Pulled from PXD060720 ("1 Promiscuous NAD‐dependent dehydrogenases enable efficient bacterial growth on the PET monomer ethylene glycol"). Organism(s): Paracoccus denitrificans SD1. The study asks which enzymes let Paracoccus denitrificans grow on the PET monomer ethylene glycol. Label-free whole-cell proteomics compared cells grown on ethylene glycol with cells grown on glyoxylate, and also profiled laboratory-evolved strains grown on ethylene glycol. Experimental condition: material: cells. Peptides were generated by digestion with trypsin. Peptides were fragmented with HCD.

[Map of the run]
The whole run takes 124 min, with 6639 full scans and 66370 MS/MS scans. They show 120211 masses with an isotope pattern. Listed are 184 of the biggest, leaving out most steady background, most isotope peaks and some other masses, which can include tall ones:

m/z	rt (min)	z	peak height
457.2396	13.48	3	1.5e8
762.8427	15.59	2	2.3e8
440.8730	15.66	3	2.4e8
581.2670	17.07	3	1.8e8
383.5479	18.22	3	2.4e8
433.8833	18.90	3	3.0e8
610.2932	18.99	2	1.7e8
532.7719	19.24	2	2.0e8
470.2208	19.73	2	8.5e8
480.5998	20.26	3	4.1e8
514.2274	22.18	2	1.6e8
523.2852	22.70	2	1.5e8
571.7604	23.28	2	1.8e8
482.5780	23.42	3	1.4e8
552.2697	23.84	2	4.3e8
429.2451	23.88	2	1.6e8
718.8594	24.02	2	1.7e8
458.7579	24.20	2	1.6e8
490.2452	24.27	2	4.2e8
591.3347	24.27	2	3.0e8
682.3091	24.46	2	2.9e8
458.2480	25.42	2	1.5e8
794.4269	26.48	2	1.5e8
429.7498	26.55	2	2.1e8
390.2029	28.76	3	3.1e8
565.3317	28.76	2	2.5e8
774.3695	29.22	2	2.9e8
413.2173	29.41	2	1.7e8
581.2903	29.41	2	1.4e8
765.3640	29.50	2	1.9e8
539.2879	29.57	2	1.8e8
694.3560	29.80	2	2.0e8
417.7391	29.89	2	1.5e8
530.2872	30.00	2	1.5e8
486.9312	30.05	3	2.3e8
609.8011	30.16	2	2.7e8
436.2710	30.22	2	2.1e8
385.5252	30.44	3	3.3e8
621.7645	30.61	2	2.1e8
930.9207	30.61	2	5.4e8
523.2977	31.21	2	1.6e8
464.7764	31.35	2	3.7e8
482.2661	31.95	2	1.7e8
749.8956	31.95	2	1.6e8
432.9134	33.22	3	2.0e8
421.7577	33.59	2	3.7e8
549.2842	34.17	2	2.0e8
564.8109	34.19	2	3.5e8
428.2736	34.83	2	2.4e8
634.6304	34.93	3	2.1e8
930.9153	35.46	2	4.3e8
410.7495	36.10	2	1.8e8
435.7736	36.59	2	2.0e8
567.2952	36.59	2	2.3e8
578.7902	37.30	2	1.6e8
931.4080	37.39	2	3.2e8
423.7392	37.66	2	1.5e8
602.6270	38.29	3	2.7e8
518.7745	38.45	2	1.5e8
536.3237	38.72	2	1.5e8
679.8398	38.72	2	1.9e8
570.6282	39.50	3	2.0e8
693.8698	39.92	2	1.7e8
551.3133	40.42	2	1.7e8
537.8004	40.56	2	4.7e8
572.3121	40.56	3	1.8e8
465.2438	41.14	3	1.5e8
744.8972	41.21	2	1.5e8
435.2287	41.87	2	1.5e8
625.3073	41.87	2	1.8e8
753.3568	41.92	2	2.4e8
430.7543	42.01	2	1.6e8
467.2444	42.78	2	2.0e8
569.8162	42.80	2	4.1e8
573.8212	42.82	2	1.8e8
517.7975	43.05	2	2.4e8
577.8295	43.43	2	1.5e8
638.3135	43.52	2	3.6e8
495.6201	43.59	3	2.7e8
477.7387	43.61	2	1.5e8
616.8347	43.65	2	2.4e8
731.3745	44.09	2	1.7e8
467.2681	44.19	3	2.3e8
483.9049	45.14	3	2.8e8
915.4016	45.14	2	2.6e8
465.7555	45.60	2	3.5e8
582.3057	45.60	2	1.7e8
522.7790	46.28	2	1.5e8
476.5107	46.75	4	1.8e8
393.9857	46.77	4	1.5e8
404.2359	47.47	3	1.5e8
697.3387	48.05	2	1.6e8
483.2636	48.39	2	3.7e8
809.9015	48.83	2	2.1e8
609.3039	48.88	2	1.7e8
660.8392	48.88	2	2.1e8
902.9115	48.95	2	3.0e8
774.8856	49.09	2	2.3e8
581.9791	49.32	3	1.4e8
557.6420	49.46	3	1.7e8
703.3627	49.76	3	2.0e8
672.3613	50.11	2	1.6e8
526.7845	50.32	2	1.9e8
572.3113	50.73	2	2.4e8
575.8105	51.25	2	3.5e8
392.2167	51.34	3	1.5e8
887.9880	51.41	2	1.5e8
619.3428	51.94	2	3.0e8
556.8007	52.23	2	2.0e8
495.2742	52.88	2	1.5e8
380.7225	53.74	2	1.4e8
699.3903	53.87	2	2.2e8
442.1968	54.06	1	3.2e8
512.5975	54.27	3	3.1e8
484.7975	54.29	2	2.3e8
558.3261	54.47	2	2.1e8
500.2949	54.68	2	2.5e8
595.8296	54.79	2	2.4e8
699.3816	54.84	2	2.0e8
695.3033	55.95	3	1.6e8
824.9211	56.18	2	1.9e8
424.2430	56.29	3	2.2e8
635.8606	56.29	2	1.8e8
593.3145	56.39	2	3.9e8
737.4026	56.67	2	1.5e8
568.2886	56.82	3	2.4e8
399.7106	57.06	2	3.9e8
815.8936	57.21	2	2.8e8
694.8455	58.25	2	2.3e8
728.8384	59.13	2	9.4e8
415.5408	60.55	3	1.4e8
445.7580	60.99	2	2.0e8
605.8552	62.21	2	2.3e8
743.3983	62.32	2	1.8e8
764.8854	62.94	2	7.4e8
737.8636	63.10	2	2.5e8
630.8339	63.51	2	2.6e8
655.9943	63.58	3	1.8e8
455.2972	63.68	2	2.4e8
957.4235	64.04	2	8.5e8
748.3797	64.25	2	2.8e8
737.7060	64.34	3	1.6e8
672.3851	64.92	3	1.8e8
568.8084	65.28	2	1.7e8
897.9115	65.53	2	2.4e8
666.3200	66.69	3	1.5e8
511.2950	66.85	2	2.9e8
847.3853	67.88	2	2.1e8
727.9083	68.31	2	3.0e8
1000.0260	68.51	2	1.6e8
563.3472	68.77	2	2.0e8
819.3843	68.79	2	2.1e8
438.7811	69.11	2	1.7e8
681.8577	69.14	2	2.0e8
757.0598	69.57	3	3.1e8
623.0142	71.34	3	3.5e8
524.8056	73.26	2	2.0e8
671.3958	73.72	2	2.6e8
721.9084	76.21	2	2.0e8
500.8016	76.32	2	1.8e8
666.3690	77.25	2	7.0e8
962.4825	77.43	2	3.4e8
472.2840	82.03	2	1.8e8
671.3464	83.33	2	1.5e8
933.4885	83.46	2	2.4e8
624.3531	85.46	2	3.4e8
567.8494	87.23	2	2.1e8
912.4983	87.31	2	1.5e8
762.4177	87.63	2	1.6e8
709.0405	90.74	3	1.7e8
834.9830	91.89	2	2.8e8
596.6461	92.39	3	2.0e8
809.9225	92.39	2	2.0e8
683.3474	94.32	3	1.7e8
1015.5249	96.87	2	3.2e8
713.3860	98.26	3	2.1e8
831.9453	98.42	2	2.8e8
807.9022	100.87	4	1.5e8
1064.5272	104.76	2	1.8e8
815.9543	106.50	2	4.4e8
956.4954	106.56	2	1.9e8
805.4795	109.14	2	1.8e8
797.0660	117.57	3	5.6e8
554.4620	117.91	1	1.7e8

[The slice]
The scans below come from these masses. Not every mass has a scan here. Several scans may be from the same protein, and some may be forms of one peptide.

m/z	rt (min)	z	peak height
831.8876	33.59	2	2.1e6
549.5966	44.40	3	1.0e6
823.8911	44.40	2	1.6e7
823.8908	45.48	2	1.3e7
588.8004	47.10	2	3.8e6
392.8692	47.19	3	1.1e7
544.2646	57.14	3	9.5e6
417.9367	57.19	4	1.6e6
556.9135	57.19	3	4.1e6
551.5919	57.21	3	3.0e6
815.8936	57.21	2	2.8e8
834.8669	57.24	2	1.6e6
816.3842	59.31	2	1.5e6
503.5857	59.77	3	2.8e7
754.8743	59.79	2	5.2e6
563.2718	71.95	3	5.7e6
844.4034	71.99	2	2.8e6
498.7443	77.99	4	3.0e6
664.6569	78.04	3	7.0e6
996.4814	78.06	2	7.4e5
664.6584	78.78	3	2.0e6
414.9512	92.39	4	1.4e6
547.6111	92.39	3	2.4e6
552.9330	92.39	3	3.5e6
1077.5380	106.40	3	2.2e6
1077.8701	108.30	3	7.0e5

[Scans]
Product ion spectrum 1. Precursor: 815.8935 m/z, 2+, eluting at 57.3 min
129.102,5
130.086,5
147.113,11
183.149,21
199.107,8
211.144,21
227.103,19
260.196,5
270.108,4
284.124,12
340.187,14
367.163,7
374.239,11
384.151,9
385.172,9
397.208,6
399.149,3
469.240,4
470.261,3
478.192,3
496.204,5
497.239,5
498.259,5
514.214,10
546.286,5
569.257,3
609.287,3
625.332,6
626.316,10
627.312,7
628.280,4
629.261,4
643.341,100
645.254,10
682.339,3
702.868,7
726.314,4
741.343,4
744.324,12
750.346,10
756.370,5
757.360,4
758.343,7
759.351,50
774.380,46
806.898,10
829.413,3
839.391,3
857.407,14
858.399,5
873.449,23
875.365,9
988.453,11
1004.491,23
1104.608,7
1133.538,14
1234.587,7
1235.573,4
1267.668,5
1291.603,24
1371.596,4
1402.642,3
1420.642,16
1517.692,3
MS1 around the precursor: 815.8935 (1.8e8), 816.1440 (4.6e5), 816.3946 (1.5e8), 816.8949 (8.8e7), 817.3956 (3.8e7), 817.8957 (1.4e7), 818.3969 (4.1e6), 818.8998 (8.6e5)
Peptide: LPEGTEMVMPGDNLK
Assignment confidence: 0.99
Close rivals: none
Source protein: Elongation factor Tu (tuf1, A1B002)
Labelled peaks: y1-H2O at 129.102; y1-NH3 at 130.086; y1 at 147.113; a2 at 183.149; int PE-CO at 199.107; b2 at 211.144; int PE at 227.103; y2 at 260.196; int PGD at 270.108; int PEG at 284.124; b3 at 340.187; y3 at 374.239; int PGDN at 384.151; int PEGT at 385.172; b4 at 397.208; a5 at 470.261; int PGDNL at 497.239; b5 at 498.259; int PEGTE at 514.214; y5 at 546.286; b6-H2O at 609.287; y6-H2O at 625.332; y6-NH3 at 626.316; y6 at 643.341; int PEGTEM at 645.254; y14-H2O++ at 750.346; y7-H2O at 756.370; y7-NH3 at 757.360; b7 at 758.343; y14++ at 759.351; y7 at 774.380; precursor-H2O++ at 806.898; a8 at 829.413; b8-H2O at 839.391; b8 at 857.407; y8 at 873.449; b9 at 988.453; y9 at 1004.491; y10 at 1133.538; y11 at 1234.587; y12 at 1291.603; b13 at 1371.596; y13-H2O at 1402.642; y13 at 1420.642; y14 at 1517.692

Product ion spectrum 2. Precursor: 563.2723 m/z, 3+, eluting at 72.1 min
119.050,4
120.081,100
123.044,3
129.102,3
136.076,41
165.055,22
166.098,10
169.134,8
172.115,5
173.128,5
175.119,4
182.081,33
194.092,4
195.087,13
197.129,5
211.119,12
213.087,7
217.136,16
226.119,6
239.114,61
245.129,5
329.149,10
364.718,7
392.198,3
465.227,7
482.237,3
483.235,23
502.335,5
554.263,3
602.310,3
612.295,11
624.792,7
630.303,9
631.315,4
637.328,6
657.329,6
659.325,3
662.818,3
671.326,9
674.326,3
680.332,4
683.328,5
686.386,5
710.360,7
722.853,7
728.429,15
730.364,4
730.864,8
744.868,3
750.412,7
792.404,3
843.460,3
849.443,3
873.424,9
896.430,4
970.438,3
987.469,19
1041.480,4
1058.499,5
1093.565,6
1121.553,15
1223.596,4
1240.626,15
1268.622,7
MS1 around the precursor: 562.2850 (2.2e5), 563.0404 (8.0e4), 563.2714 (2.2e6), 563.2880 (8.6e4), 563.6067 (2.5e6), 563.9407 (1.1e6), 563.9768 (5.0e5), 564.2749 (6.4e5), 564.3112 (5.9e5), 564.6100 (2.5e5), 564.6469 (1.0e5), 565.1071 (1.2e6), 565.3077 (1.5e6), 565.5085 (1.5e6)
Peptide: HTPFFANYRPQFY
Assignment confidence: 0.99
Close rivals: none
Source protein: Elongation factor Tu (tuf1, A1B002)
Labelled peaks: imm(F) at 120.081; imm(Y) at 136.076; y1 at 182.081; a2 at 211.119; int PQ at 226.119; b2 at 239.114; int PF at 245.129; y2 at 329.149; int PFF at 392.198; b4-H2O at 465.227; b4 at 483.235; y4 at 554.263; a5 at 602.310; b5-H2O at 612.295; b5 at 630.303; b11-H2O++ at 671.326; b11++ at 680.332; b6-H2O at 683.328; y5 at 710.360; b12-H2O++ at 744.868; y6 at 873.424; y7-NH3 at 970.438; y7 at 987.469; y8-NH3 at 1041.480; y8 at 1058.499

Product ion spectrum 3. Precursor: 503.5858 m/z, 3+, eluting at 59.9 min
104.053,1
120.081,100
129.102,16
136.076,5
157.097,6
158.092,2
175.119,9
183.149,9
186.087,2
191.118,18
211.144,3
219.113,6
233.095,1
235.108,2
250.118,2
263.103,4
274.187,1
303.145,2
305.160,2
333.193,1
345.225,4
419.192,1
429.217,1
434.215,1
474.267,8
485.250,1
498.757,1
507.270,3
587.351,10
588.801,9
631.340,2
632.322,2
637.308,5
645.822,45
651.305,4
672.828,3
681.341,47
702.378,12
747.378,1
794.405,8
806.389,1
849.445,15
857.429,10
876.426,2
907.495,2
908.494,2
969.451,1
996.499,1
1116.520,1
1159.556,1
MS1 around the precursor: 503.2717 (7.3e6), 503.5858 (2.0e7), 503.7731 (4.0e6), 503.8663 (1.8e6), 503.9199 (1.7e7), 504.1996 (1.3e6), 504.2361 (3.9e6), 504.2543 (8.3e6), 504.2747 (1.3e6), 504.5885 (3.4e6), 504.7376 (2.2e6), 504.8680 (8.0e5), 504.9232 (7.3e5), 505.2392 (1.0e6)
Peptide: FANYRPQFYFR
Assignment confidence: 0.99
Close rivals: none
Source protein: Elongation factor Tu (tuf1, A1B002)
Labelled peaks: imm(F) at 120.081; imm(Y) at 136.076; y1-NH3 at 158.092; y1 at 175.119; int AN at 186.087; a2 at 191.118; b2 at 219.113; a3 at 305.160; y6++ at 429.217; int NYR at 434.215; y3 at 485.250; y7-NH3++ at 498.757; y7++ at 507.270; y8++ at 588.801; y4 at 632.322; y9-NH3++ at 637.308; y9++ at 645.822; y10-NH3++ at 672.828; y10++ at 681.341; y6 at 857.429; y7-NH3 at 996.499

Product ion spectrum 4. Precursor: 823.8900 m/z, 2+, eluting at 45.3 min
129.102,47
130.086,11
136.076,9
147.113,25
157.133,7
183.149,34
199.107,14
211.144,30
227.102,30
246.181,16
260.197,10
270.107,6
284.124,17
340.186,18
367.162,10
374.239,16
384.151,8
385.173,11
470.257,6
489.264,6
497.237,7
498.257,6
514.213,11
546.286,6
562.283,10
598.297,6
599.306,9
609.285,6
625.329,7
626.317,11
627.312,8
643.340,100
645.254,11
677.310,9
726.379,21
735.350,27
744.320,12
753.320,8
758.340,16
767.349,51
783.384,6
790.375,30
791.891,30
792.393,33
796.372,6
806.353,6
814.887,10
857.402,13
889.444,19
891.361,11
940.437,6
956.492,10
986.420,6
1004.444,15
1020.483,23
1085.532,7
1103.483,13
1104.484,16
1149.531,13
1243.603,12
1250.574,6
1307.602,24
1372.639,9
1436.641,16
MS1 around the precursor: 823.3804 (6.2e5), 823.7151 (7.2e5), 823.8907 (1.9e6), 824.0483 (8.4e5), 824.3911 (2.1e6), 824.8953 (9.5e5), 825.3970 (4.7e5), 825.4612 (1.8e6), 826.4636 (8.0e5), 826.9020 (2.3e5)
Relative to scan 1, the neutral mass is about 15.99 Da heavier. Recurring here: scan 1's b5, b7, b8, y1, y2, y3, y5 and y6. Moved by the same mass: that scan's b9 to 1004.444, y7 to 790.375, y8 to 889.444, y9 to 1020.483, y10 to 1149.531.
Peptide: LPEGTEMVM[+15.9949]PGDNLK
Assignment confidence: 0.99
Close rivals: none
Source protein: Elongation factor Tu (tuf1, A1B002)
Labelled peaks: y1-H2O at 129.102; y1-NH3 at 130.086; y1 at 147.113; a2 at 183.149; int PE-CO at 199.107; b2 at 211.144; int PE at 227.102; y2 at 260.197; int PGD at 270.107; int PEG at 284.124; b3 at 340.186; y3 at 374.239; int PGDN at 384.151; int PEGT at 385.173; a5 at 470.257; y4 at 489.264; int PGDNL at 497.237; b5 at 498.257; int PEGTE at 514.213; y5 at 546.286; b6-H2O at 609.285; y6-H2O at 625.329; y6-NH3 at 626.317; y6 at 643.340; int PEGTEM at 645.254; y7-CH4SO at 726.379; y14-CH4SO++ at 735.350; b7 at 758.340; y14++ at 767.349; y7 at 790.375; precursor-CH4SO++ at 791.891; precursor-CH4SO++ isotope at 792.393; precursor-H2O++ at 814.887; b8 at 857.402; y8 at 889.444; b9-CH4SO at 940.437; y9-CH4SO at 956.492; b9 at 1004.444; y9 at 1020.483; y10-CH4SO at 1085.532; y10 at 1149.531; y12-CH4SO at 1243.603; y11 at 1250.574; y12 at 1307.602; y13-CH4SO at 1372.639; y13 at 1436.641
Probably mixed in: AIFHEFQGGSYKPDDVDGSGDVK, charge 3, m/z 823.38; its peaks: y2 at 246.181; y6 at 562.283; b5 at 598.297; y7 at 677.310; y11 at 1103.483

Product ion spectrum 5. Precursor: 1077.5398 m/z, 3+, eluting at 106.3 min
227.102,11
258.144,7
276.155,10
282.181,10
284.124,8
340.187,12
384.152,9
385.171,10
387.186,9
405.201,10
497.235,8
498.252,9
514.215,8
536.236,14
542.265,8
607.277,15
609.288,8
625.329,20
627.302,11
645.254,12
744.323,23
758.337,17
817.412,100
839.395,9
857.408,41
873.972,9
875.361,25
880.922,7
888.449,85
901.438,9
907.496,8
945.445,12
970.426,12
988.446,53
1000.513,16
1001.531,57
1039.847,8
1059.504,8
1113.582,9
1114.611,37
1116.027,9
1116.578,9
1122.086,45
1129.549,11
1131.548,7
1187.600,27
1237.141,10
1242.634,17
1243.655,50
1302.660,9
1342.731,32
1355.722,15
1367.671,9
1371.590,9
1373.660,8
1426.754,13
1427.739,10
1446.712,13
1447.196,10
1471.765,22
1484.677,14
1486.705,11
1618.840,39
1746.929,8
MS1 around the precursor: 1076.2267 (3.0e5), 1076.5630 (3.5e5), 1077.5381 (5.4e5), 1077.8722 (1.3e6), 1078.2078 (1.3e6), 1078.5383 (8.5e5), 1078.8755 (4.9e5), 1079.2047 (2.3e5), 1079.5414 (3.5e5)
Against scan 1, this peptide measures about 1599.83 Da heavier. Shared peaks include scan 1's b3, b5, b7, b8, b9 and b13. Moved by the same mass: that scan's y1 to 1746.929 (y15 here).
Peptide: LPEGTEMVMPGDNLKFEVELIAPIAMEEK
Assignment confidence: 0.99
Close rivals: none
Source protein: Elongation factor Tu (tuf1, A1B002)
Labelled peaks: int PE at 227.102; y2-H2O at 258.144; y2 at 276.155; int IAP at 282.181; int PEG at 284.124; b3 at 340.187; int PGDN at 384.152; int PEGT at 385.171; y3-H2O at 387.186; y3 at 405.201; int PGDNL at 497.235; b5 at 498.252; int PEGTE at 514.215; y4 at 536.236; int PIAME at 542.265; y5 at 607.277; b6-H2O at 609.288; int PGDNLK at 625.329; b6 at 627.302; int PEGTEM at 645.254; b7 at 758.337; y7 at 817.412; b8-H2O at 839.395; b8 at 857.408; y15++ at 873.972; y8 at 888.449; b9-H2O at 970.426; b9 at 988.446; y9 at 1001.531; y28+++ at 1039.847; y20-NH3++ at 1113.582; y10 at 1114.611; y20++ at 1122.086; y21++ at 1187.600; y22++ at 1237.141; y11 at 1243.655; y23++ at 1302.660; y12 at 1342.731; b13 at 1371.590; y13 at 1471.765; b14 at 1484.677; y14 at 1618.840; y15 at 1746.929

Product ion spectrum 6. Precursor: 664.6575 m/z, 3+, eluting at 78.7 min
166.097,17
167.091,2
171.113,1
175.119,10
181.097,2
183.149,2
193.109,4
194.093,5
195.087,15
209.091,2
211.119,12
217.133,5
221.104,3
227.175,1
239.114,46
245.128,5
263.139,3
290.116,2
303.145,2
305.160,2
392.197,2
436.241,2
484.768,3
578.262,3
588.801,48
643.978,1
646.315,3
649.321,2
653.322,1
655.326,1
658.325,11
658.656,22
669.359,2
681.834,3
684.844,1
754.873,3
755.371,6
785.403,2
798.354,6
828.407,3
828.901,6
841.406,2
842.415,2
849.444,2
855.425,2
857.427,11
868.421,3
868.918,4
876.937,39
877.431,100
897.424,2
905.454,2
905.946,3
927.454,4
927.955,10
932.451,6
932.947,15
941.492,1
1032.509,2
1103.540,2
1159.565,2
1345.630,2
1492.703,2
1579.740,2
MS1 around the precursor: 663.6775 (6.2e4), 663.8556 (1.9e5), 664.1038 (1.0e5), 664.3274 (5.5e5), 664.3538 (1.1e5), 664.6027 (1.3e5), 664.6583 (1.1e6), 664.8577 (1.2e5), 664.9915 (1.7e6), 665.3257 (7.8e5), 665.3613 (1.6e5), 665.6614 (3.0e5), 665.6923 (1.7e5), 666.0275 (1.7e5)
Against scan 3, this peptide measures about 483.22 Da heavier. The peaks in common include scan 3's y1, y6 and y8++.
Peptide: HTPFFAN[+0.9840]YRPQFYFR
Assignment confidence: 0.99
Close rivals: none
Source protein: Elongation factor Tu (tuf1, A1B002)
Labelled peaks: y1 at 175.119; a2 at 211.119; int PF-CO at 217.133; b2-H2O at 221.104; b2 at 239.114; int PF at 245.128; y2-NH3 at 305.160; int PFF at 392.197; int PFFAN[+0.9840] at 578.262; y8++ at 588.801; y9++ at 646.315; precursor-H2O+++ at 658.656; y10++ at 681.834; y11++ at 755.371; b7-H2O at 798.354; y12++ at 828.901; y6 at 857.427; y13-NH3++ at 868.918; y13++ at 877.431; y14++ at 927.955; y8-NH3 at 1159.565; y10-NH3 at 1345.630; y11-NH3 at 1492.703

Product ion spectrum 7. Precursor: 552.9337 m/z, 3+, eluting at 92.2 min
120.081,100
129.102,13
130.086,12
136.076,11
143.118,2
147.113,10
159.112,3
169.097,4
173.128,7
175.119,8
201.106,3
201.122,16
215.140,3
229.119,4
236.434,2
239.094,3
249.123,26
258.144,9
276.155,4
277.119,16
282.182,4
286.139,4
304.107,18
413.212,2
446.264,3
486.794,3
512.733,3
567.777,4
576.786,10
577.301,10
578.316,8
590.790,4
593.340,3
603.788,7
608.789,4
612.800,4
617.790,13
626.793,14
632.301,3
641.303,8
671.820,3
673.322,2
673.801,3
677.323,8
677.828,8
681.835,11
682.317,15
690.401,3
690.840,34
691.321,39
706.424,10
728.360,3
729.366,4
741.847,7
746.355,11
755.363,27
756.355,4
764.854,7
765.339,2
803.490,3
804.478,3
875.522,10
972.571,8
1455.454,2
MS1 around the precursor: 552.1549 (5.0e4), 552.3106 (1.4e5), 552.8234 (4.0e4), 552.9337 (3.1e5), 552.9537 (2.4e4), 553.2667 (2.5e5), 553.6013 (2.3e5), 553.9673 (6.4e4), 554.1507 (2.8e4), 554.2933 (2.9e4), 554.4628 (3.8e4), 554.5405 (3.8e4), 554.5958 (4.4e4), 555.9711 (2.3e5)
Peptide: FEVELIAPIAMEEK, carrying a calcium ion in place of two protons (+37.947 Da) at an undetermined site
Assignment confidence: 0.25
Close rivals: none
Source protein: Elongation factor Tu (tuf1, A1B002), if the peptide is right
Labelled peaks: imm(F) at 120.081; y1-H2O at 129.102; y1-NH3 at 130.086; y1 at 147.113; int AP at 169.097; int EV-CO at 201.122; int EV at 229.119; a2 at 249.123; y2-H2O at 258.144; y2 at 276.155; b2 at 277.119; int IAP at 282.182; y11-H2O++ at 632.301; y11++ at 641.303; y12-H2O++ at 681.835; y12++ at 690.840; y13-H2O++ at 746.355; y13++ at 755.363

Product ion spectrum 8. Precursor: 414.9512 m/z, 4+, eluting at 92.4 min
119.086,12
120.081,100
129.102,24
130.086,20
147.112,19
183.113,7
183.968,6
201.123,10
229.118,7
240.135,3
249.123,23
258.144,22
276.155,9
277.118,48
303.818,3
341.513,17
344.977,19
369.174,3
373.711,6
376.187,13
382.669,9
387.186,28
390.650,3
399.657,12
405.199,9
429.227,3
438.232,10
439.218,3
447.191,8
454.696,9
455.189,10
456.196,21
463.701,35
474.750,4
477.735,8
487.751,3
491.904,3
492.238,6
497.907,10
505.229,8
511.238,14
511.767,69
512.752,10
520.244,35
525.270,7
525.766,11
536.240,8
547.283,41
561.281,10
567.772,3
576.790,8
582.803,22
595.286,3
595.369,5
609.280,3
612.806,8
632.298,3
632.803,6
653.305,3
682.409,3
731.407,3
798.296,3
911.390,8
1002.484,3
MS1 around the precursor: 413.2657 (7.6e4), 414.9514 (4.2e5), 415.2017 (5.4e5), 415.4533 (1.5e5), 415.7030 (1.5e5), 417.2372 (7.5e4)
Peptide: unknown

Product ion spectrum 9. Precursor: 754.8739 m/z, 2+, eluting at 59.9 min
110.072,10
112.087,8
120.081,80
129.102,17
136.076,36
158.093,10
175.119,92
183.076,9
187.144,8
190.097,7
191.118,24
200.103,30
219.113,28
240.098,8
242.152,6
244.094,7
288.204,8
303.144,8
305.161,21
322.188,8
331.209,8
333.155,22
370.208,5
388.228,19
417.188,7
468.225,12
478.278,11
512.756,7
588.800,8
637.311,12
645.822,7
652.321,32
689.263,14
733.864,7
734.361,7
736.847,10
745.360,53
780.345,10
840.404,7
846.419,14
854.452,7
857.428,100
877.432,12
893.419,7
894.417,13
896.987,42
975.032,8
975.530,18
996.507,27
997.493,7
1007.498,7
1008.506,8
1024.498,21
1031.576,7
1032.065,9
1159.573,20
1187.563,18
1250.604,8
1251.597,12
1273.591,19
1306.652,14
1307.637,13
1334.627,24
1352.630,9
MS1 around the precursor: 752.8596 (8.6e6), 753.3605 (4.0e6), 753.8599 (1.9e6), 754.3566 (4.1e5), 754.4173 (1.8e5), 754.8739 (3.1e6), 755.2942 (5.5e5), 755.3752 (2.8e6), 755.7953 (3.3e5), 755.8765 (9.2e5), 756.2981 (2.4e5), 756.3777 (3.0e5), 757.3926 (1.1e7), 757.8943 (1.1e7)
Same neutral mass as scan 3, at another charge and at about the same time. Shared peaks include that scan's b2, y1, y6, y8++ and y9++.
Peptide: FANYRPQFYFR
Assignment confidence: 0.99
Close rivals: none
Source protein: Elongation factor Tu (tuf1, A1B002)
Labelled peaks: imm(R-NH3) at 112.087; imm(F) at 120.081; imm(Y) at 136.076; y1-NH3 at 158.093; y1 at 175.119; a2 at 191.118; b2 at 219.113; a3 at 305.161; y2 at 322.188; b3 at 333.155; y3-NH3 at 468.225; b8++ at 512.756; y8++ at 588.800; y9-NH3++ at 637.311; y9++ at 645.822; b5 at 652.321; y6-NH3 at 840.404; y6 at 857.428; b7 at 877.432; y7-NH3 at 996.507; b8 at 1024.498; y8-NH3 at 1159.573; b9 at 1187.563; b10 at 1334.627

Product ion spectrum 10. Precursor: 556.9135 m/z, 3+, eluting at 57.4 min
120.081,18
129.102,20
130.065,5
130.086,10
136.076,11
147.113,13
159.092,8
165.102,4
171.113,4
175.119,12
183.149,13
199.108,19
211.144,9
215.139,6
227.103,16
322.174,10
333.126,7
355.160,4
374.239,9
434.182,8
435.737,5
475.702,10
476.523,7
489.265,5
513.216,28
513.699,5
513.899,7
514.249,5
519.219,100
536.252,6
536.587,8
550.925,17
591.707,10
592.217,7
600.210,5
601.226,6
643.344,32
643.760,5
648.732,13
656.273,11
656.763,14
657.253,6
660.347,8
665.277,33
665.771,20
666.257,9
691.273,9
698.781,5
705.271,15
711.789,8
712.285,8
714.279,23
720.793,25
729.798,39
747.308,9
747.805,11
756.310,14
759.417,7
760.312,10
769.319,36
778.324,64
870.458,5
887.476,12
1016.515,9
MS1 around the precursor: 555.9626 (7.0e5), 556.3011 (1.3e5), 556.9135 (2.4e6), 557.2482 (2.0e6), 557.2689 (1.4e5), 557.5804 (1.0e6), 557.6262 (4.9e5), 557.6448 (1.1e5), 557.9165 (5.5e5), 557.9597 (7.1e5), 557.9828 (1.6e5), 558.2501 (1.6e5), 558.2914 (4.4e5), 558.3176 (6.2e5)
Against scan 1, this peptide measures about 37.95 Da heavier. Shared peaks include that scan's b2, y1, y3 and y6. Moved by the same mass, divided by the ion's charge: that scan's y14++ to 778.324.
Peptide: LPEGTEMVMPGDNLK, carrying a calcium ion in place of two protons (+37.947 Da) at an undetermined site
Assignment confidence: 0.90
Close rivals: none
Source protein: Elongation factor Tu (tuf1, A1B002)
Labelled peaks: y1-H2O at 129.102; y1-NH3 at 130.086; y1 at 147.113; a2 at 183.149; b2 at 211.144; y6++ at 322.174; y3 at 374.239; y4 at 489.265; y14+++ at 519.219; y6 at 643.344; y12-H2O++ at 656.273; y12-NH3++ at 656.763; y12++ at 665.277; y13-H2O++ at 720.793; y13++ at 729.798; y14-H2O++ at 769.319; y14++ at 778.324

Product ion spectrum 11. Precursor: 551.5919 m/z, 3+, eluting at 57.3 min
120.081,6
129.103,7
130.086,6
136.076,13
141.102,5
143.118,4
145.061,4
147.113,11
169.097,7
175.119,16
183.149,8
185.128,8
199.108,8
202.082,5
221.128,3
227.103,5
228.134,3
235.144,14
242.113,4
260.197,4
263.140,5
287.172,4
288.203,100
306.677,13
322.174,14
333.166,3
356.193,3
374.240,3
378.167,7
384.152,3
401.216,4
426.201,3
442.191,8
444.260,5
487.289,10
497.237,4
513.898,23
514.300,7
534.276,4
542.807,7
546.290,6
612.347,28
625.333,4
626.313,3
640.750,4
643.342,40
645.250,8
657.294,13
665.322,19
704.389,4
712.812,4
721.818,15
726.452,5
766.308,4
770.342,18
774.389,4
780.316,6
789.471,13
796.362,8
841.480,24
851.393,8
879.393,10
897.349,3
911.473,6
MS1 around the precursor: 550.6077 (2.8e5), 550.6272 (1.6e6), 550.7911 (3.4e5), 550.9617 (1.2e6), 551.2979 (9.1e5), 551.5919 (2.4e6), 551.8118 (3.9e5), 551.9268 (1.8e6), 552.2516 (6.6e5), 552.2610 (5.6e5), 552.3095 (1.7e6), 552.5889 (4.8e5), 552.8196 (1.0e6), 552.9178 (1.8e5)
Compared with scan 1, this peptide measures about 21.98 Da heavier. Shared peaks include scan 1's y1, y2, y3, y5, y6 and y7. Shifted by that mass, divided by the ion's charge: that scan's b7 to 780.316, b8 to 879.393, y14++ to 770.342.
Peptide: LPEGTEMVMPGDNLK, carrying a sodium ion in place of a proton (+21.982 Da) at an undetermined site
Assignment confidence: 0.90
Close rivals: none
Source protein: Elongation factor Tu (tuf1, A1B002)
Labelled peaks: y1-H2O at 129.103; y1-NH3 at 130.086; y1 at 147.113; a2 at 183.149; y2 at 260.197; y6++ at 322.174; y3 at 374.240; int PGDN at 384.152; int PGDNL at 497.237; y14+++ at 513.898; y5 at 546.290; y6-H2O at 625.333; y6-NH3 at 626.313; y6 at 643.342; y12++ at 657.294; y13-H2O++ at 712.812; y13++ at 721.818; y14++ at 770.342; y7 at 774.389; b7 at 780.316; a8 at 851.393; b8 at 879.393

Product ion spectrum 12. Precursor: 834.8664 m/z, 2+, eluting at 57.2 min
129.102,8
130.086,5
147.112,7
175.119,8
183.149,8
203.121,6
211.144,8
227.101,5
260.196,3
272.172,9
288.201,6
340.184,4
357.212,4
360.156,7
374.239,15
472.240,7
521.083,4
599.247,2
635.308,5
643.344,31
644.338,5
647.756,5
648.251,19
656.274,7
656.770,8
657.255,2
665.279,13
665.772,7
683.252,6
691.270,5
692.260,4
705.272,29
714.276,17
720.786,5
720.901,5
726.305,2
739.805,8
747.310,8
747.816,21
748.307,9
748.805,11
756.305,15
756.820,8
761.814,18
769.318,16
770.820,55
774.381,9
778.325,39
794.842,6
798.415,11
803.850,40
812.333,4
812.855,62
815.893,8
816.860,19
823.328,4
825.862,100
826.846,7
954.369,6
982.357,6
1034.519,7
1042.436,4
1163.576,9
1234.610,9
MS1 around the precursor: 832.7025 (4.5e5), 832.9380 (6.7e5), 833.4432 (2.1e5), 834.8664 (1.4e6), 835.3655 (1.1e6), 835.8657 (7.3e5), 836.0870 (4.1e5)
The same neutral mass as scan 10, at another charge and at about the same time. Shared peaks include scan 10's b2, y1, y3, y6, y12++ and y14++.
Peptide: LPEGTEMVMPGDNLK with a calcium ion in place of two protons (+37.947 Da) (unlocalised)
Assignment confidence: 0.90
Close rivals: none
Source protein: Elongation factor Tu (tuf1, A1B002)
Labelled peaks: y1-H2O at 129.102; y1-NH3 at 130.086; y1 at 147.112; a2 at 183.149; b2 at 211.144; y2 at 260.196; b3 at 340.184; y3-NH3 at 357.212; y3 at 374.239; y4-NH3 at 472.240; y6 at 643.344; y12-H2O++ at 656.274; y12-NH3++ at 656.770; y12++ at 665.279; y13-H2O++ at 720.786; y14-H2O++ at 769.318; y7 at 774.381; y14++ at 778.325; precursor-H2O++ at 825.862

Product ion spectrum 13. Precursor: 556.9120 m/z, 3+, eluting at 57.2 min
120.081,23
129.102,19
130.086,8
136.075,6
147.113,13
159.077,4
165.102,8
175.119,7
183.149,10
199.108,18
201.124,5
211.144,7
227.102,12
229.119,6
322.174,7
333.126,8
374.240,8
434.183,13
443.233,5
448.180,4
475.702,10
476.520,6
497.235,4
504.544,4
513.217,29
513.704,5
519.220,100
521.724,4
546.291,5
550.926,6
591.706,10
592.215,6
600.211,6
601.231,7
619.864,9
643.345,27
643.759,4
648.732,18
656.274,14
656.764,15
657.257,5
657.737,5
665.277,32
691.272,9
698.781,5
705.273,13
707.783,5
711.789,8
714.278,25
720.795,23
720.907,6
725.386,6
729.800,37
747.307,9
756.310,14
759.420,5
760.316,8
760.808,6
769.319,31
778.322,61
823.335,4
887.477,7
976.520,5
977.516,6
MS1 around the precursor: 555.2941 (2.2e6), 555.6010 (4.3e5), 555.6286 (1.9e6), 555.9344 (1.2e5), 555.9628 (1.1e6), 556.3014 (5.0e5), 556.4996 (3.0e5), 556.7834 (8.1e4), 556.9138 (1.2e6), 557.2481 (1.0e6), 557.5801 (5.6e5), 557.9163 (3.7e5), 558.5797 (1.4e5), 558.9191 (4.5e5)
Same neutral mass as scan 12, at another charge and at about the same time. Shared peaks include that scan's b2, y1, y3, y6, y12++ and y14++.
Peptide: LPEGTEMVMPGDNLK + a calcium ion in place of two protons (+37.947 Da) (site open)
Assignment confidence: 0.90
Close rivals: none
Source protein: Elongation factor Tu (tuf1, A1B002)
Labelled peaks: y1-H2O at 129.102; y1-NH3 at 130.086; y1 at 147.113; a2 at 183.149; b2 at 211.144; y6++ at 322.174; y3 at 374.240; int PGDNL at 497.235; y14+++ at 519.220; y5 at 546.291; y6 at 643.345; y12-H2O++ at 656.274; y12-NH3++ at 656.764; y12++ at 665.277; y13-H2O++ at 720.795; y13++ at 729.800; y14-H2O++ at 769.319; y14++ at 778.322

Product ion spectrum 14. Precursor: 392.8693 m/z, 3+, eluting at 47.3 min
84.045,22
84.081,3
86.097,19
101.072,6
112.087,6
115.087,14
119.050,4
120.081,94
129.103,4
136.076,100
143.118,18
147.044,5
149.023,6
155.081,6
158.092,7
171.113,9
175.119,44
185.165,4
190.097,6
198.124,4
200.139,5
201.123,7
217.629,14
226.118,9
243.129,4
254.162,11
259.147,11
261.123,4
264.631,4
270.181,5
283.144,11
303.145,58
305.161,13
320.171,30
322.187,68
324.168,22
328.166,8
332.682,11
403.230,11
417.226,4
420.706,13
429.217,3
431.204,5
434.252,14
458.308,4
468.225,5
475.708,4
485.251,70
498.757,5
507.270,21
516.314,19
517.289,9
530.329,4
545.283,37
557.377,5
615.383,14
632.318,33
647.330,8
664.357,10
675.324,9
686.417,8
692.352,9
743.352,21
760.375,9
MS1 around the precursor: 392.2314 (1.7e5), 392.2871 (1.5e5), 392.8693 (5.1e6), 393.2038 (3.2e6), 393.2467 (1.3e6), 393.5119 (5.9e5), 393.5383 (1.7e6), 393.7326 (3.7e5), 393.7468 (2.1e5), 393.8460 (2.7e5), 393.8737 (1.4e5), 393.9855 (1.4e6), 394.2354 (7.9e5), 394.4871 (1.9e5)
Relative to scan 9, the neutral mass is about 332.15 Da lighter. Recurring here: that scan's y1 and y2. Shifted by that mass: scan 9's b5 to 320.171 (b2 here), b7 to 545.283 (b4 here), b8 to 692.352 (b5 here).
Peptide: YRPQFYFR
Assignment confidence: 0.99
Close rivals: none
Source protein: Elongation factor Tu (tuf1, A1B002)
Labelled peaks: imm(Q-NH3) at 84.045; imm(Q) at 101.072; imm(R-NH3) at 112.087; imm(F) at 120.081; imm(Y) at 136.076; y1-NH3 at 158.092; y1 at 175.119; int PQ-CO at 198.124; int PQ at 226.118; y3++ at 243.129; int RP at 254.162; b4-NH3++ at 264.631; b2-NH3 at 303.145; y2-NH3 at 305.161; b2 at 320.171; y2 at 322.187; b3 at 417.226; y6-NH3++ at 420.706; y6++ at 429.217; y3-NH3 at 468.225; y3 at 485.251; y7-NH3++ at 498.757; y7++ at 507.270; a4 at 517.289; b4 at 545.283; y4 at 632.318; a5 at 664.357; b5-NH3 at 675.324; b5 at 692.352; y5-NH3 at 743.352; y5 at 760.375

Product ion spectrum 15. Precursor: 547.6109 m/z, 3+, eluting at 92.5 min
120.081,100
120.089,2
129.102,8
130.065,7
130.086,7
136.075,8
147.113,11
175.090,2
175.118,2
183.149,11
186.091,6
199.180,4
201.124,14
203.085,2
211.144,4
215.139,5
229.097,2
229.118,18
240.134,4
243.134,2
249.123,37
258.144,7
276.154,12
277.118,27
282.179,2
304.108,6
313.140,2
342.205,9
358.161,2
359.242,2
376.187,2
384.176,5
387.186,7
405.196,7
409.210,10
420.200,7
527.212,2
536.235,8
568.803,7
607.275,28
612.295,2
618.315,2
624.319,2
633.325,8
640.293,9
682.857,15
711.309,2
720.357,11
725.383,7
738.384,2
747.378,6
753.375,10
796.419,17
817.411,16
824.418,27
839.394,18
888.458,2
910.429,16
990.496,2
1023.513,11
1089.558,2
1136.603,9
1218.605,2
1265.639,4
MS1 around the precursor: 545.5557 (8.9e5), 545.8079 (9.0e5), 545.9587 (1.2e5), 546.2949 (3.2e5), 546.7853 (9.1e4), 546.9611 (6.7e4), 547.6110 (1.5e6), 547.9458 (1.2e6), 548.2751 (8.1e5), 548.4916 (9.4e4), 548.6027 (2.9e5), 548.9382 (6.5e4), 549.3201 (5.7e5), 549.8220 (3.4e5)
Peptide: no confident match

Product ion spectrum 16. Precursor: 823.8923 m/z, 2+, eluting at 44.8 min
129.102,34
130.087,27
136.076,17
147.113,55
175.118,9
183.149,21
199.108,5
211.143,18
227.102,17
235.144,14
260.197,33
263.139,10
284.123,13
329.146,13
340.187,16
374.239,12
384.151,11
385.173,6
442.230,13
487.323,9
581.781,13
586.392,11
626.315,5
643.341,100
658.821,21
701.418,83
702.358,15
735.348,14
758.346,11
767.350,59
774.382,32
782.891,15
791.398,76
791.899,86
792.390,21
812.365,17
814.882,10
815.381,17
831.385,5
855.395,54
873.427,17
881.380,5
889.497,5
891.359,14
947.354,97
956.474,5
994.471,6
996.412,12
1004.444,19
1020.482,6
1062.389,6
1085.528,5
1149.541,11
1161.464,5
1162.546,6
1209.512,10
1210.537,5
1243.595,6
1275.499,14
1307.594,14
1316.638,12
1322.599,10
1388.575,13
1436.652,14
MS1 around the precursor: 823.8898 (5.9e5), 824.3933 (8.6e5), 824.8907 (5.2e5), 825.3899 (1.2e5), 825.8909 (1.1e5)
Same precursor as scan 4 and at about the same time. A modification may sit on another residue here, which would move the fragments between the two sites. Shared peaks include scan 4's y1, y2, y3, y6, y9, y12, y13 and y14++.
Peptide: LPEGTEM[+15.9949]VMPGDNLK
Assignment confidence: 0.98
Close rivals: none
Source protein: Elongation factor Tu (tuf1, A1B002)
Labelled peaks: y1-H2O at 129.102; y1-NH3 at 130.087; y1 at 147.113; a2 at 183.149; b2 at 211.143; y2 at 260.197; int PEG at 284.123; b3 at 340.187; y3 at 374.239; int PGDN at 384.151; int PEGT at 385.173; y6-NH3 at 626.315; y6 at 643.341; y14-CH4SO++ at 735.348; y14-H2O++ at 758.346; y14++ at 767.350; y7 at 774.382; precursor-H2O++ at 814.882; precursor-NH3++ at 815.381; b8-H2O at 855.395; b9 at 1004.444; y9 at 1020.482; y10-CH4SO at 1085.528; y12-CH4SO at 1243.595; y12 at 1307.594; y13 at 1436.652

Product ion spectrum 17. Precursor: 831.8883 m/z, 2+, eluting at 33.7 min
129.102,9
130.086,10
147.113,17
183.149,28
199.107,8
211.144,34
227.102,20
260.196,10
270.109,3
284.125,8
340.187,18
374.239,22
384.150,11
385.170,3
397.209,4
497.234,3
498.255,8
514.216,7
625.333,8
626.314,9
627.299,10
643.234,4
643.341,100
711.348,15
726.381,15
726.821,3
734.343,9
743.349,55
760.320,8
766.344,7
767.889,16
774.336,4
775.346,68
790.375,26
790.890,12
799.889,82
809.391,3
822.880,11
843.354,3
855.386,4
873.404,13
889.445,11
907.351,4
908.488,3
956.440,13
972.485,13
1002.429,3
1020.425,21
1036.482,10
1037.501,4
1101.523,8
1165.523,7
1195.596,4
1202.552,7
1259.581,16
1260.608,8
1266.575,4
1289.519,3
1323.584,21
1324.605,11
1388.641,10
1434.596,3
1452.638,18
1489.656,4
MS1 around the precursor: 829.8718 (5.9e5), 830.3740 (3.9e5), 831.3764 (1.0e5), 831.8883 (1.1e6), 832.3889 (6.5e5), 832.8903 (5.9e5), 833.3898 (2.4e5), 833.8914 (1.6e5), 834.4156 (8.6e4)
Compared with scan 16, this peptide measures about 15.99 Da heavier. Recurring here: scan 16's b2, b3, y1, y2, y3 and y6. Moved by the same mass: scan 16's b9 to 1020.425, y7 to 790.375, y9 to 1036.482, y12 to 1323.584, y13 to 1452.638.
Peptide: LPEGTEM[+15.9949]VM[+15.9949]PGDNLK
Assignment confidence: 0.99
Close rivals: none
Source protein: Elongation factor Tu (tuf1, A1B002)
Labelled peaks: y1-H2O at 129.102; y1-NH3 at 130.086; y1 at 147.113; a2 at 183.149; int PE-CO at 199.107; b2 at 211.144; int PE at 227.102; y2 at 260.196; int PGD at 270.109; int PEG at 284.125; b3 at 340.187; y3 at 374.239; int PGDN at 384.150; int PEGT at 385.170; b4 at 397.209; int PGDNL at 497.234; b5 at 498.255; int PEGTE at 514.216; y6-H2O at 625.333; y6-NH3 at 626.314; b6 at 627.299; y6 at 643.341; y7-CH4SO at 726.381; y13++ at 726.821; y14-CH4SO++ at 743.349; y14-H2O++ at 766.344; b7 at 774.336; y14++ at 775.346; y7 at 790.375; precursor-CH4SO++ at 799.889; precursor-H2O++ at 822.880; b8-H2O at 855.386; b8 at 873.404; y8 at 889.445; b9-CH4SO at 956.440; y9-CH4SO at 972.485; b9-H2O at 1002.429; b9 at 1020.425; y9 at 1036.482; y10-CH4SO at 1101.523; y10 at 1165.523; y11 at 1266.575; y12 at 1323.584; y13-CH4SO at 1388.641; y13 at 1452.638

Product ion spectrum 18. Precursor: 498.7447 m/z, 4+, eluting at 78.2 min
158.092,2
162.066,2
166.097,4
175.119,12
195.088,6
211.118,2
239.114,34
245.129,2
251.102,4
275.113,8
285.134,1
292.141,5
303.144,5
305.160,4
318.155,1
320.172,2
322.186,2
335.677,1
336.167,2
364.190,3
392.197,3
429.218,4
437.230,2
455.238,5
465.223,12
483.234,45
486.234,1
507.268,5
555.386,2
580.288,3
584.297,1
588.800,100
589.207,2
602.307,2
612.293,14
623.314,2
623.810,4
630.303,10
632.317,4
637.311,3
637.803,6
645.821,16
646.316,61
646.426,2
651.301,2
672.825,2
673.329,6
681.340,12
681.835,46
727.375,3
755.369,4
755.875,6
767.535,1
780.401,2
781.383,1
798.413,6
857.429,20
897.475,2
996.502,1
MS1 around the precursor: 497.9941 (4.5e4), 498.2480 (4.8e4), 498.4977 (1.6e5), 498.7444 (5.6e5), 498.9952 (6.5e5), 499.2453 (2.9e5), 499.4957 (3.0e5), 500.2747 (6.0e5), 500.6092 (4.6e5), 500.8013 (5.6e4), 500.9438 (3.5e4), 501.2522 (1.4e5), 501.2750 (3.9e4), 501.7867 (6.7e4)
Same neutral mass as scan 6, at another charge. Recurring here: scan 6's b2, y1, y6, y8++, y9++, y10++ and y11++.
Peptide: HTPFFAN[+0.9840]YRPQFYFR
Assignment confidence: 0.98
Close rivals: none
Source protein: Elongation factor Tu (tuf1, A1B002)
Labelled peaks: y1-NH3 at 158.092; y1 at 175.119; a2 at 211.118; b2 at 239.114; int PF at 245.129; y2-NH3 at 305.160; b3-H2O at 318.155; int YR at 320.172; y2 at 322.186; b3 at 336.167; int PFF at 392.197; y6++ at 429.218; a4 at 455.238; b4-H2O at 465.223; b4 at 483.234; y7++ at 507.268; y8-NH3++ at 580.288; y8++ at 588.800; a5 at 602.307; b5-H2O at 612.293; b5 at 630.303; y4 at 632.317; y9-NH3++ at 637.803; y9++ at 646.316; y10++ at 681.835; y11++ at 755.369; y11++ isotope at 755.875; y6 at 857.429; y7-NH3 at 996.502

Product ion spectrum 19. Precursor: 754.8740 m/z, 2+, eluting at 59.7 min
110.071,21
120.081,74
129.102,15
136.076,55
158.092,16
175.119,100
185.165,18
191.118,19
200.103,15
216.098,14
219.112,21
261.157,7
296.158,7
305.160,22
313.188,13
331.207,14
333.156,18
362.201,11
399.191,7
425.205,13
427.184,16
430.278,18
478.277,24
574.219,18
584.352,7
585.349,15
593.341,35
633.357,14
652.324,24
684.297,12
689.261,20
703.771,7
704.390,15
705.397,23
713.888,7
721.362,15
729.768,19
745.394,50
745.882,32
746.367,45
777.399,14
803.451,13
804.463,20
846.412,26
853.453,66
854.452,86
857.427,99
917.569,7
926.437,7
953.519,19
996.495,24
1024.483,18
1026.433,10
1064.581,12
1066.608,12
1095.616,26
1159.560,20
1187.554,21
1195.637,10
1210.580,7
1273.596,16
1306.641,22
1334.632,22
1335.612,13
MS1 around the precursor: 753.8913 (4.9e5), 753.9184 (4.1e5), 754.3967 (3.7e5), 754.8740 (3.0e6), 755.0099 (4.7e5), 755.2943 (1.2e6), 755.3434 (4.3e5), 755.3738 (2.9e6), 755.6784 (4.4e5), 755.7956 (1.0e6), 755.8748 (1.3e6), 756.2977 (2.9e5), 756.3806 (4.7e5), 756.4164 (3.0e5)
The same precursor as scan 9 and at about the same time. Recurring here: that scan's b2, b3, b5, b8, b9, b10, y1 and y6.
Peptide: FANYRPQFYFR
Assignment confidence: 0.99
Close rivals: none
Source protein: Elongation factor Tu (tuf1, A1B002)
Labelled peaks: imm(F) at 120.081; imm(Y) at 136.076; y1-NH3 at 158.092; y1 at 175.119; a2 at 191.118; b2 at 219.112; a3 at 305.160; b3 at 333.156; b5 at 652.324; precursor-NH3++ at 746.367; y6 at 857.427; y7-NH3 at 996.495; b8 at 1024.483; y8-NH3 at 1159.560; b9 at 1187.554; y9-NH3 at 1273.596; a10 at 1306.641; b10 at 1334.632

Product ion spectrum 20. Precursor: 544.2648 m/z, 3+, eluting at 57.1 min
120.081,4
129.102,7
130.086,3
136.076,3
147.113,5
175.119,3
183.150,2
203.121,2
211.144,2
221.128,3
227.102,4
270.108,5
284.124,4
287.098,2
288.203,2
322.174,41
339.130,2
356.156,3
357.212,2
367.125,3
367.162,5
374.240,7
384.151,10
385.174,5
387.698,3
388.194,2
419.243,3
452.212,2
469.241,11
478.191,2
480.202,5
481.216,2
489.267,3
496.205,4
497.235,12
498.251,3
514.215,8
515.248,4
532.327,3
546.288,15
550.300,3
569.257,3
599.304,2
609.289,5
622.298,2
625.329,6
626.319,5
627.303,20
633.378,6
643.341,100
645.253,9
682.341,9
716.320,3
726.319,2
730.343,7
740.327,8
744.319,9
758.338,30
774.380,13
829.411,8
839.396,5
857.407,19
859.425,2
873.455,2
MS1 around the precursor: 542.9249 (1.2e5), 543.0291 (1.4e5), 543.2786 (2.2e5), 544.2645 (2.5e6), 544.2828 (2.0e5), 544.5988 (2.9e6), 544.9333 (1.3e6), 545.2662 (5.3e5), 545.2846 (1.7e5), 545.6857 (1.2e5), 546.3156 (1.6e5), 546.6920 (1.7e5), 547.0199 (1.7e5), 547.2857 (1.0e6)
Same neutral mass as scan 1, at another charge and at about the same time. The peaks in common include that scan's b7, b8, y1, y3, y5, y6, y7 and y8.
Peptide: LPEGTEMVMPGDNLK
Assignment confidence: 0.99
Close rivals: none
Source protein: Elongation factor Tu (tuf1, A1B002)
Labelled peaks: y1-H2O at 129.102; y1-NH3 at 130.086; y1 at 147.113; a2 at 183.150; b2 at 211.144; int PE at 227.102; int PGD at 270.108; int PEG at 284.124; int GDN at 287.098; y6++ at 322.174; y3-NH3 at 357.212; y3 at 374.240; int PGDN at 384.151; int PEGT at 385.174; y7++ at 387.698; y4 at 489.267; int PGDNL at 497.235; b5 at 498.251; int PEGTE at 514.215; y5 at 546.288; a6 at 599.304; b6-H2O at 609.289; y6-H2O at 625.329; y6-NH3 at 626.319; b6 at 627.303; y6 at 643.341; int PEGTEM at 645.253; a7 at 730.343; b7-H2O at 740.327; b7 at 758.338; y7 at 774.380; a8 at 829.411; b8-H2O at 839.396; b8 at 857.407; y8 at 873.455

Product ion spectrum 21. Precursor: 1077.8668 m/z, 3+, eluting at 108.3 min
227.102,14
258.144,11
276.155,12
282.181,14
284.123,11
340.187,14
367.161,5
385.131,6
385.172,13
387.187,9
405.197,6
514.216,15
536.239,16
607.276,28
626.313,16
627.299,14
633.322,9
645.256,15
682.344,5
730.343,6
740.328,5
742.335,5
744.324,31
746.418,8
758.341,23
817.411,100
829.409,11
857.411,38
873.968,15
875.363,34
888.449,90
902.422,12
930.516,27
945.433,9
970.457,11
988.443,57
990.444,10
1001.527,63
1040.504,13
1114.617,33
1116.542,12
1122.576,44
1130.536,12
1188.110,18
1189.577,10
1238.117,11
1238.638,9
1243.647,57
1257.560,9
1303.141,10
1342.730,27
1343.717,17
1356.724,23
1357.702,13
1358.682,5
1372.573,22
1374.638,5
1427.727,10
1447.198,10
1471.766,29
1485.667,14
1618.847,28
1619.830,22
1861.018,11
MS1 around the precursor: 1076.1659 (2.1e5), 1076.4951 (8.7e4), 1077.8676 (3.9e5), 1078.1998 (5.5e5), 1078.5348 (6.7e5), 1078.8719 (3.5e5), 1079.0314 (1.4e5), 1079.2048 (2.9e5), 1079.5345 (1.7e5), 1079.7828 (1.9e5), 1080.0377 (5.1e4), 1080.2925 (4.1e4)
Compared with scan 5, the neutral mass is about 0.98 Da heavier. Recurring here: scan 5's y8, y9, y10, y11, y12, y13, y14 and y15++. Moved by the same mass, divided by the ion's charge: that scan's b13 to 1372.573, b14 to 1485.667, y20++ to 1122.576, y21++ to 1188.110, y23++ to 1303.141.
Peptide: LPEGTEMVMPGDN[+0.9840]LKFEVELIAPIAMEEK
Assignment confidence: 0.95
Close rivals: none
Source protein: Elongation factor Tu (tuf1, A1B002)
Labelled peaks: int PE at 227.102; y2-H2O at 258.144; y2 at 276.155; int IAP at 282.181; int PEG at 284.123; b3 at 340.187; int PEGT at 385.172; y3-H2O at 387.187; y3 at 405.197; int PEGTE at 514.216; y4 at 536.239; y5 at 607.276; int PGDN[+0.9840]LK at 626.313; b6 at 627.299; int PEGTEM at 645.256; a7 at 730.343; b7-H2O at 740.328; b7 at 758.341; y7 at 817.411; a8 at 829.409; b8 at 857.411; y15++ at 873.968; y8 at 888.449; y16++ at 930.516; b17++ at 945.433; b9 at 988.443; y9 at 1001.527; y10 at 1114.617; y20++ at 1122.576; y21++ at 1188.110; y11 at 1243.647; b12 at 1257.560; y23++ at 1303.141; y12 at 1342.730; y24-H2O++ at 1358.682; b13 at 1372.573; y13 at 1471.766; b14 at 1485.667; y14 at 1618.847

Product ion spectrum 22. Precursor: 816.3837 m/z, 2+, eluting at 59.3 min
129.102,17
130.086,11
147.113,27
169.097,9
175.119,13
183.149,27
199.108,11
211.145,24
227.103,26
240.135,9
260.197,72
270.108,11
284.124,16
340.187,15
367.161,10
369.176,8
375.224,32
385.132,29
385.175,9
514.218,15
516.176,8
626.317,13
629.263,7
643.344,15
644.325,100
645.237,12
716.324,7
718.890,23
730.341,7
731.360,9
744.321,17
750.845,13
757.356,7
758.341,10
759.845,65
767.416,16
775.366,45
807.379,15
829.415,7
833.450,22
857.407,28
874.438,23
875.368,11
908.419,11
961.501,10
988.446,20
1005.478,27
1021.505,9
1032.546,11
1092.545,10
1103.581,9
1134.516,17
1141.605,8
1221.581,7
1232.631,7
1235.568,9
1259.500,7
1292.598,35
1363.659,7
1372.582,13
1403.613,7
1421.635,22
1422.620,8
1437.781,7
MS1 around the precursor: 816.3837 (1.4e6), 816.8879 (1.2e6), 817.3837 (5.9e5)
Relative to scan 20, this peptide measures about 0.98 Da heavier. Recurring here: that scan's b2, b7, b8 and y1. Moved by the same mass: that scan's y3 to 375.224, y6 to 644.325, y7 to 775.366, y8 to 874.438.
Peptide: LPEGTEMVMPGDN[+0.9840]LK
Assignment confidence: 0.99
Close rivals: none
Source protein: Elongation factor Tu (tuf1, A1B002)
Labelled peaks: y1-H2O at 129.102; y1-NH3 at 130.086; y1 at 147.113; a2 at 183.149; int PE-CO at 199.108; b2 at 211.145; int PE at 227.103; y2 at 260.197; int PGD at 270.108; int PEG at 284.124; b3 at 340.187; y3 at 375.224; int PEGT at 385.175; int PEGTE at 514.218; y6-H2O at 626.317; y6 at 644.325; a7 at 730.341; y14-H2O++ at 750.845; y7-H2O at 757.356; b7 at 758.341; y14++ at 759.845; y7 at 775.366; precursor-H2O++ at 807.379; a8 at 829.415; b8 at 857.407; y8 at 874.438; b9 at 988.446; y9 at 1005.478; y10 at 1134.516; y11 at 1235.568; y12 at 1292.598; b13 at 1372.582; y13-H2O at 1403.613; y13 at 1421.635

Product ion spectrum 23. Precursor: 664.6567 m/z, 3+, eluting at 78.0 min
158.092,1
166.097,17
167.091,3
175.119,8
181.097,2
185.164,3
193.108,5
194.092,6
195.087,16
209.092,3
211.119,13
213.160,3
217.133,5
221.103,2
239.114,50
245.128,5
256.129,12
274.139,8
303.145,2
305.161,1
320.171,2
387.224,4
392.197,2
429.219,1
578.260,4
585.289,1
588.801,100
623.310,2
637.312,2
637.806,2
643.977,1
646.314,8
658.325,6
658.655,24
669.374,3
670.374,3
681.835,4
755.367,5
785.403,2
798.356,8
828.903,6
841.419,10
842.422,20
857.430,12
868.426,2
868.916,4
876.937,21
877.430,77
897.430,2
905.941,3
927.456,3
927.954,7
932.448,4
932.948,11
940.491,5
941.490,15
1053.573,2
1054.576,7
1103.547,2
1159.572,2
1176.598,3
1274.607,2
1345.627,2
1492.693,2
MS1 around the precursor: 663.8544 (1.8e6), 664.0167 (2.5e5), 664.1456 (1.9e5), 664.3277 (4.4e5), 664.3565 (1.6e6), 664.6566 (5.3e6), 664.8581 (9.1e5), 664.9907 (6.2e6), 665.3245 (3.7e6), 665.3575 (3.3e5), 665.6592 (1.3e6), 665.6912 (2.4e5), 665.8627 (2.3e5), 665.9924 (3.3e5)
The same neutral mass as scan 18, in a different charge state and at about the same time. The peaks in common include that scan's b2, y1, y6, y6++, y8++, y9++, y10++ and y11++.
Peptide: HTPFFAN[+0.9840]YRPQFYFR
Assignment confidence: 0.99
Close rivals: none
Source protein: Elongation factor Tu (tuf1, A1B002)
Labelled peaks: y1-NH3 at 158.092; y1 at 175.119; a2 at 211.119; int PF-CO at 217.133; b2-H2O at 221.103; b2 at 239.114; int PF at 245.128; y2-NH3 at 305.161; int YR at 320.171; int PFF at 392.197; y6++ at 429.219; int PFFAN[+0.9840] at 578.260; y13+++ at 585.289; y8++ at 588.801; y9-NH3++ at 637.806; y9++ at 646.314; precursor-H2O+++ at 658.655; y10++ at 681.835; y11++ at 755.367; b7-H2O at 798.356; y12++ at 828.903; y6 at 857.430; y13-NH3++ at 868.916; y13++ at 877.430; y14++ at 927.954; y8-NH3 at 1159.572; y8 at 1176.598; y10-NH3 at 1345.627; y11-NH3 at 1492.693

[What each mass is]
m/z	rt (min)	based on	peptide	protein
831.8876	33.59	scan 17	LPEGTEM[+15.9949]VM[+15.9949]PGDNLK	tuf1
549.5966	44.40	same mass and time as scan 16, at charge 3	LPEGTEM[+15.9949]VMPGDNLK	tuf1
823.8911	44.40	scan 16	LPEGTEM[+15.9949]VMPGDNLK	tuf1
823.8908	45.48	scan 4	LPEGTEMVM[+15.9949]PGDNLK	tuf1
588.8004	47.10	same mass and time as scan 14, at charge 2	YRPQFYFR	tuf1
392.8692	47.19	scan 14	YRPQFYFR	tuf1
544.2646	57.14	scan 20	LPEGTEMVMPGDNLK	tuf1
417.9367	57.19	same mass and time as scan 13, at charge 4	LPEGTEMVMPGDNLK, carrying a calcium ion in place of two protons (+37.947 Da) at an undetermined site	tuf1
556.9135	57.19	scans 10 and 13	LPEGTEMVMPGDNLK with a calcium ion in place of two protons (+37.947 Da); the site is not settled	tuf1
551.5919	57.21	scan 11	LPEGTEMVMPGDNLK with a sodium ion in place of a proton (+21.982 Da); the site is not settled	tuf1
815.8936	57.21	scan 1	LPEGTEMVMPGDNLK	tuf1
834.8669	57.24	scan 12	LPEGTEMVMPGDNLK with a calcium ion in place of two protons (+37.947 Da) (unlocalised)	tuf1
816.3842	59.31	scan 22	LPEGTEMVMPGDN[+0.9840]LK	tuf1
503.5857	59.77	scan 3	FANYRPQFYFR	tuf1
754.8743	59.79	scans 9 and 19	FANYRPQFYFR	tuf1
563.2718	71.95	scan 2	HTPFFANYRPQFY	tuf1
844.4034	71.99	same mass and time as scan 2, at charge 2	HTPFFANYRPQFY	tuf1
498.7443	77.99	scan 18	HTPFFAN[+0.9840]YRPQFYFR	tuf1
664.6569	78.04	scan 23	HTPFFAN[+0.9840]YRPQFYFR	tuf1
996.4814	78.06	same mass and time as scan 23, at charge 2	HTPFFAN[+0.9840]YRPQFYFR	tuf1
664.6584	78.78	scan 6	HTPFFAN[+0.9840]YRPQFYFR	tuf1
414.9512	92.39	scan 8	unknown	-
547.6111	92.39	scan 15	unknown	-
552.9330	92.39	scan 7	FEVELIAPIAMEEK, carrying a calcium ion in place of two protons (+37.947 Da) at an undetermined site (only a guess)	tuf1, if the peptide is right
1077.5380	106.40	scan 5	LPEGTEMVMPGDNLKFEVELIAPIAMEEK	tuf1
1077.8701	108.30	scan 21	LPEGTEMVMPGDN[+0.9840]LKFEVELIAPIAMEEK	tuf1

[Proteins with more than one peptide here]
- Scans 1, 2, 3, 4, 5, 6, 9, 10, 11, 12, 13, 14, 16, 17, 18, 19, 20, 21, 22 and 23: 6 peptides of Elongation factor Tu (tuf1, A1B002). These scans cover residues 317-331 and 341-369 of its 391 residues. Scan 7 may belong here too.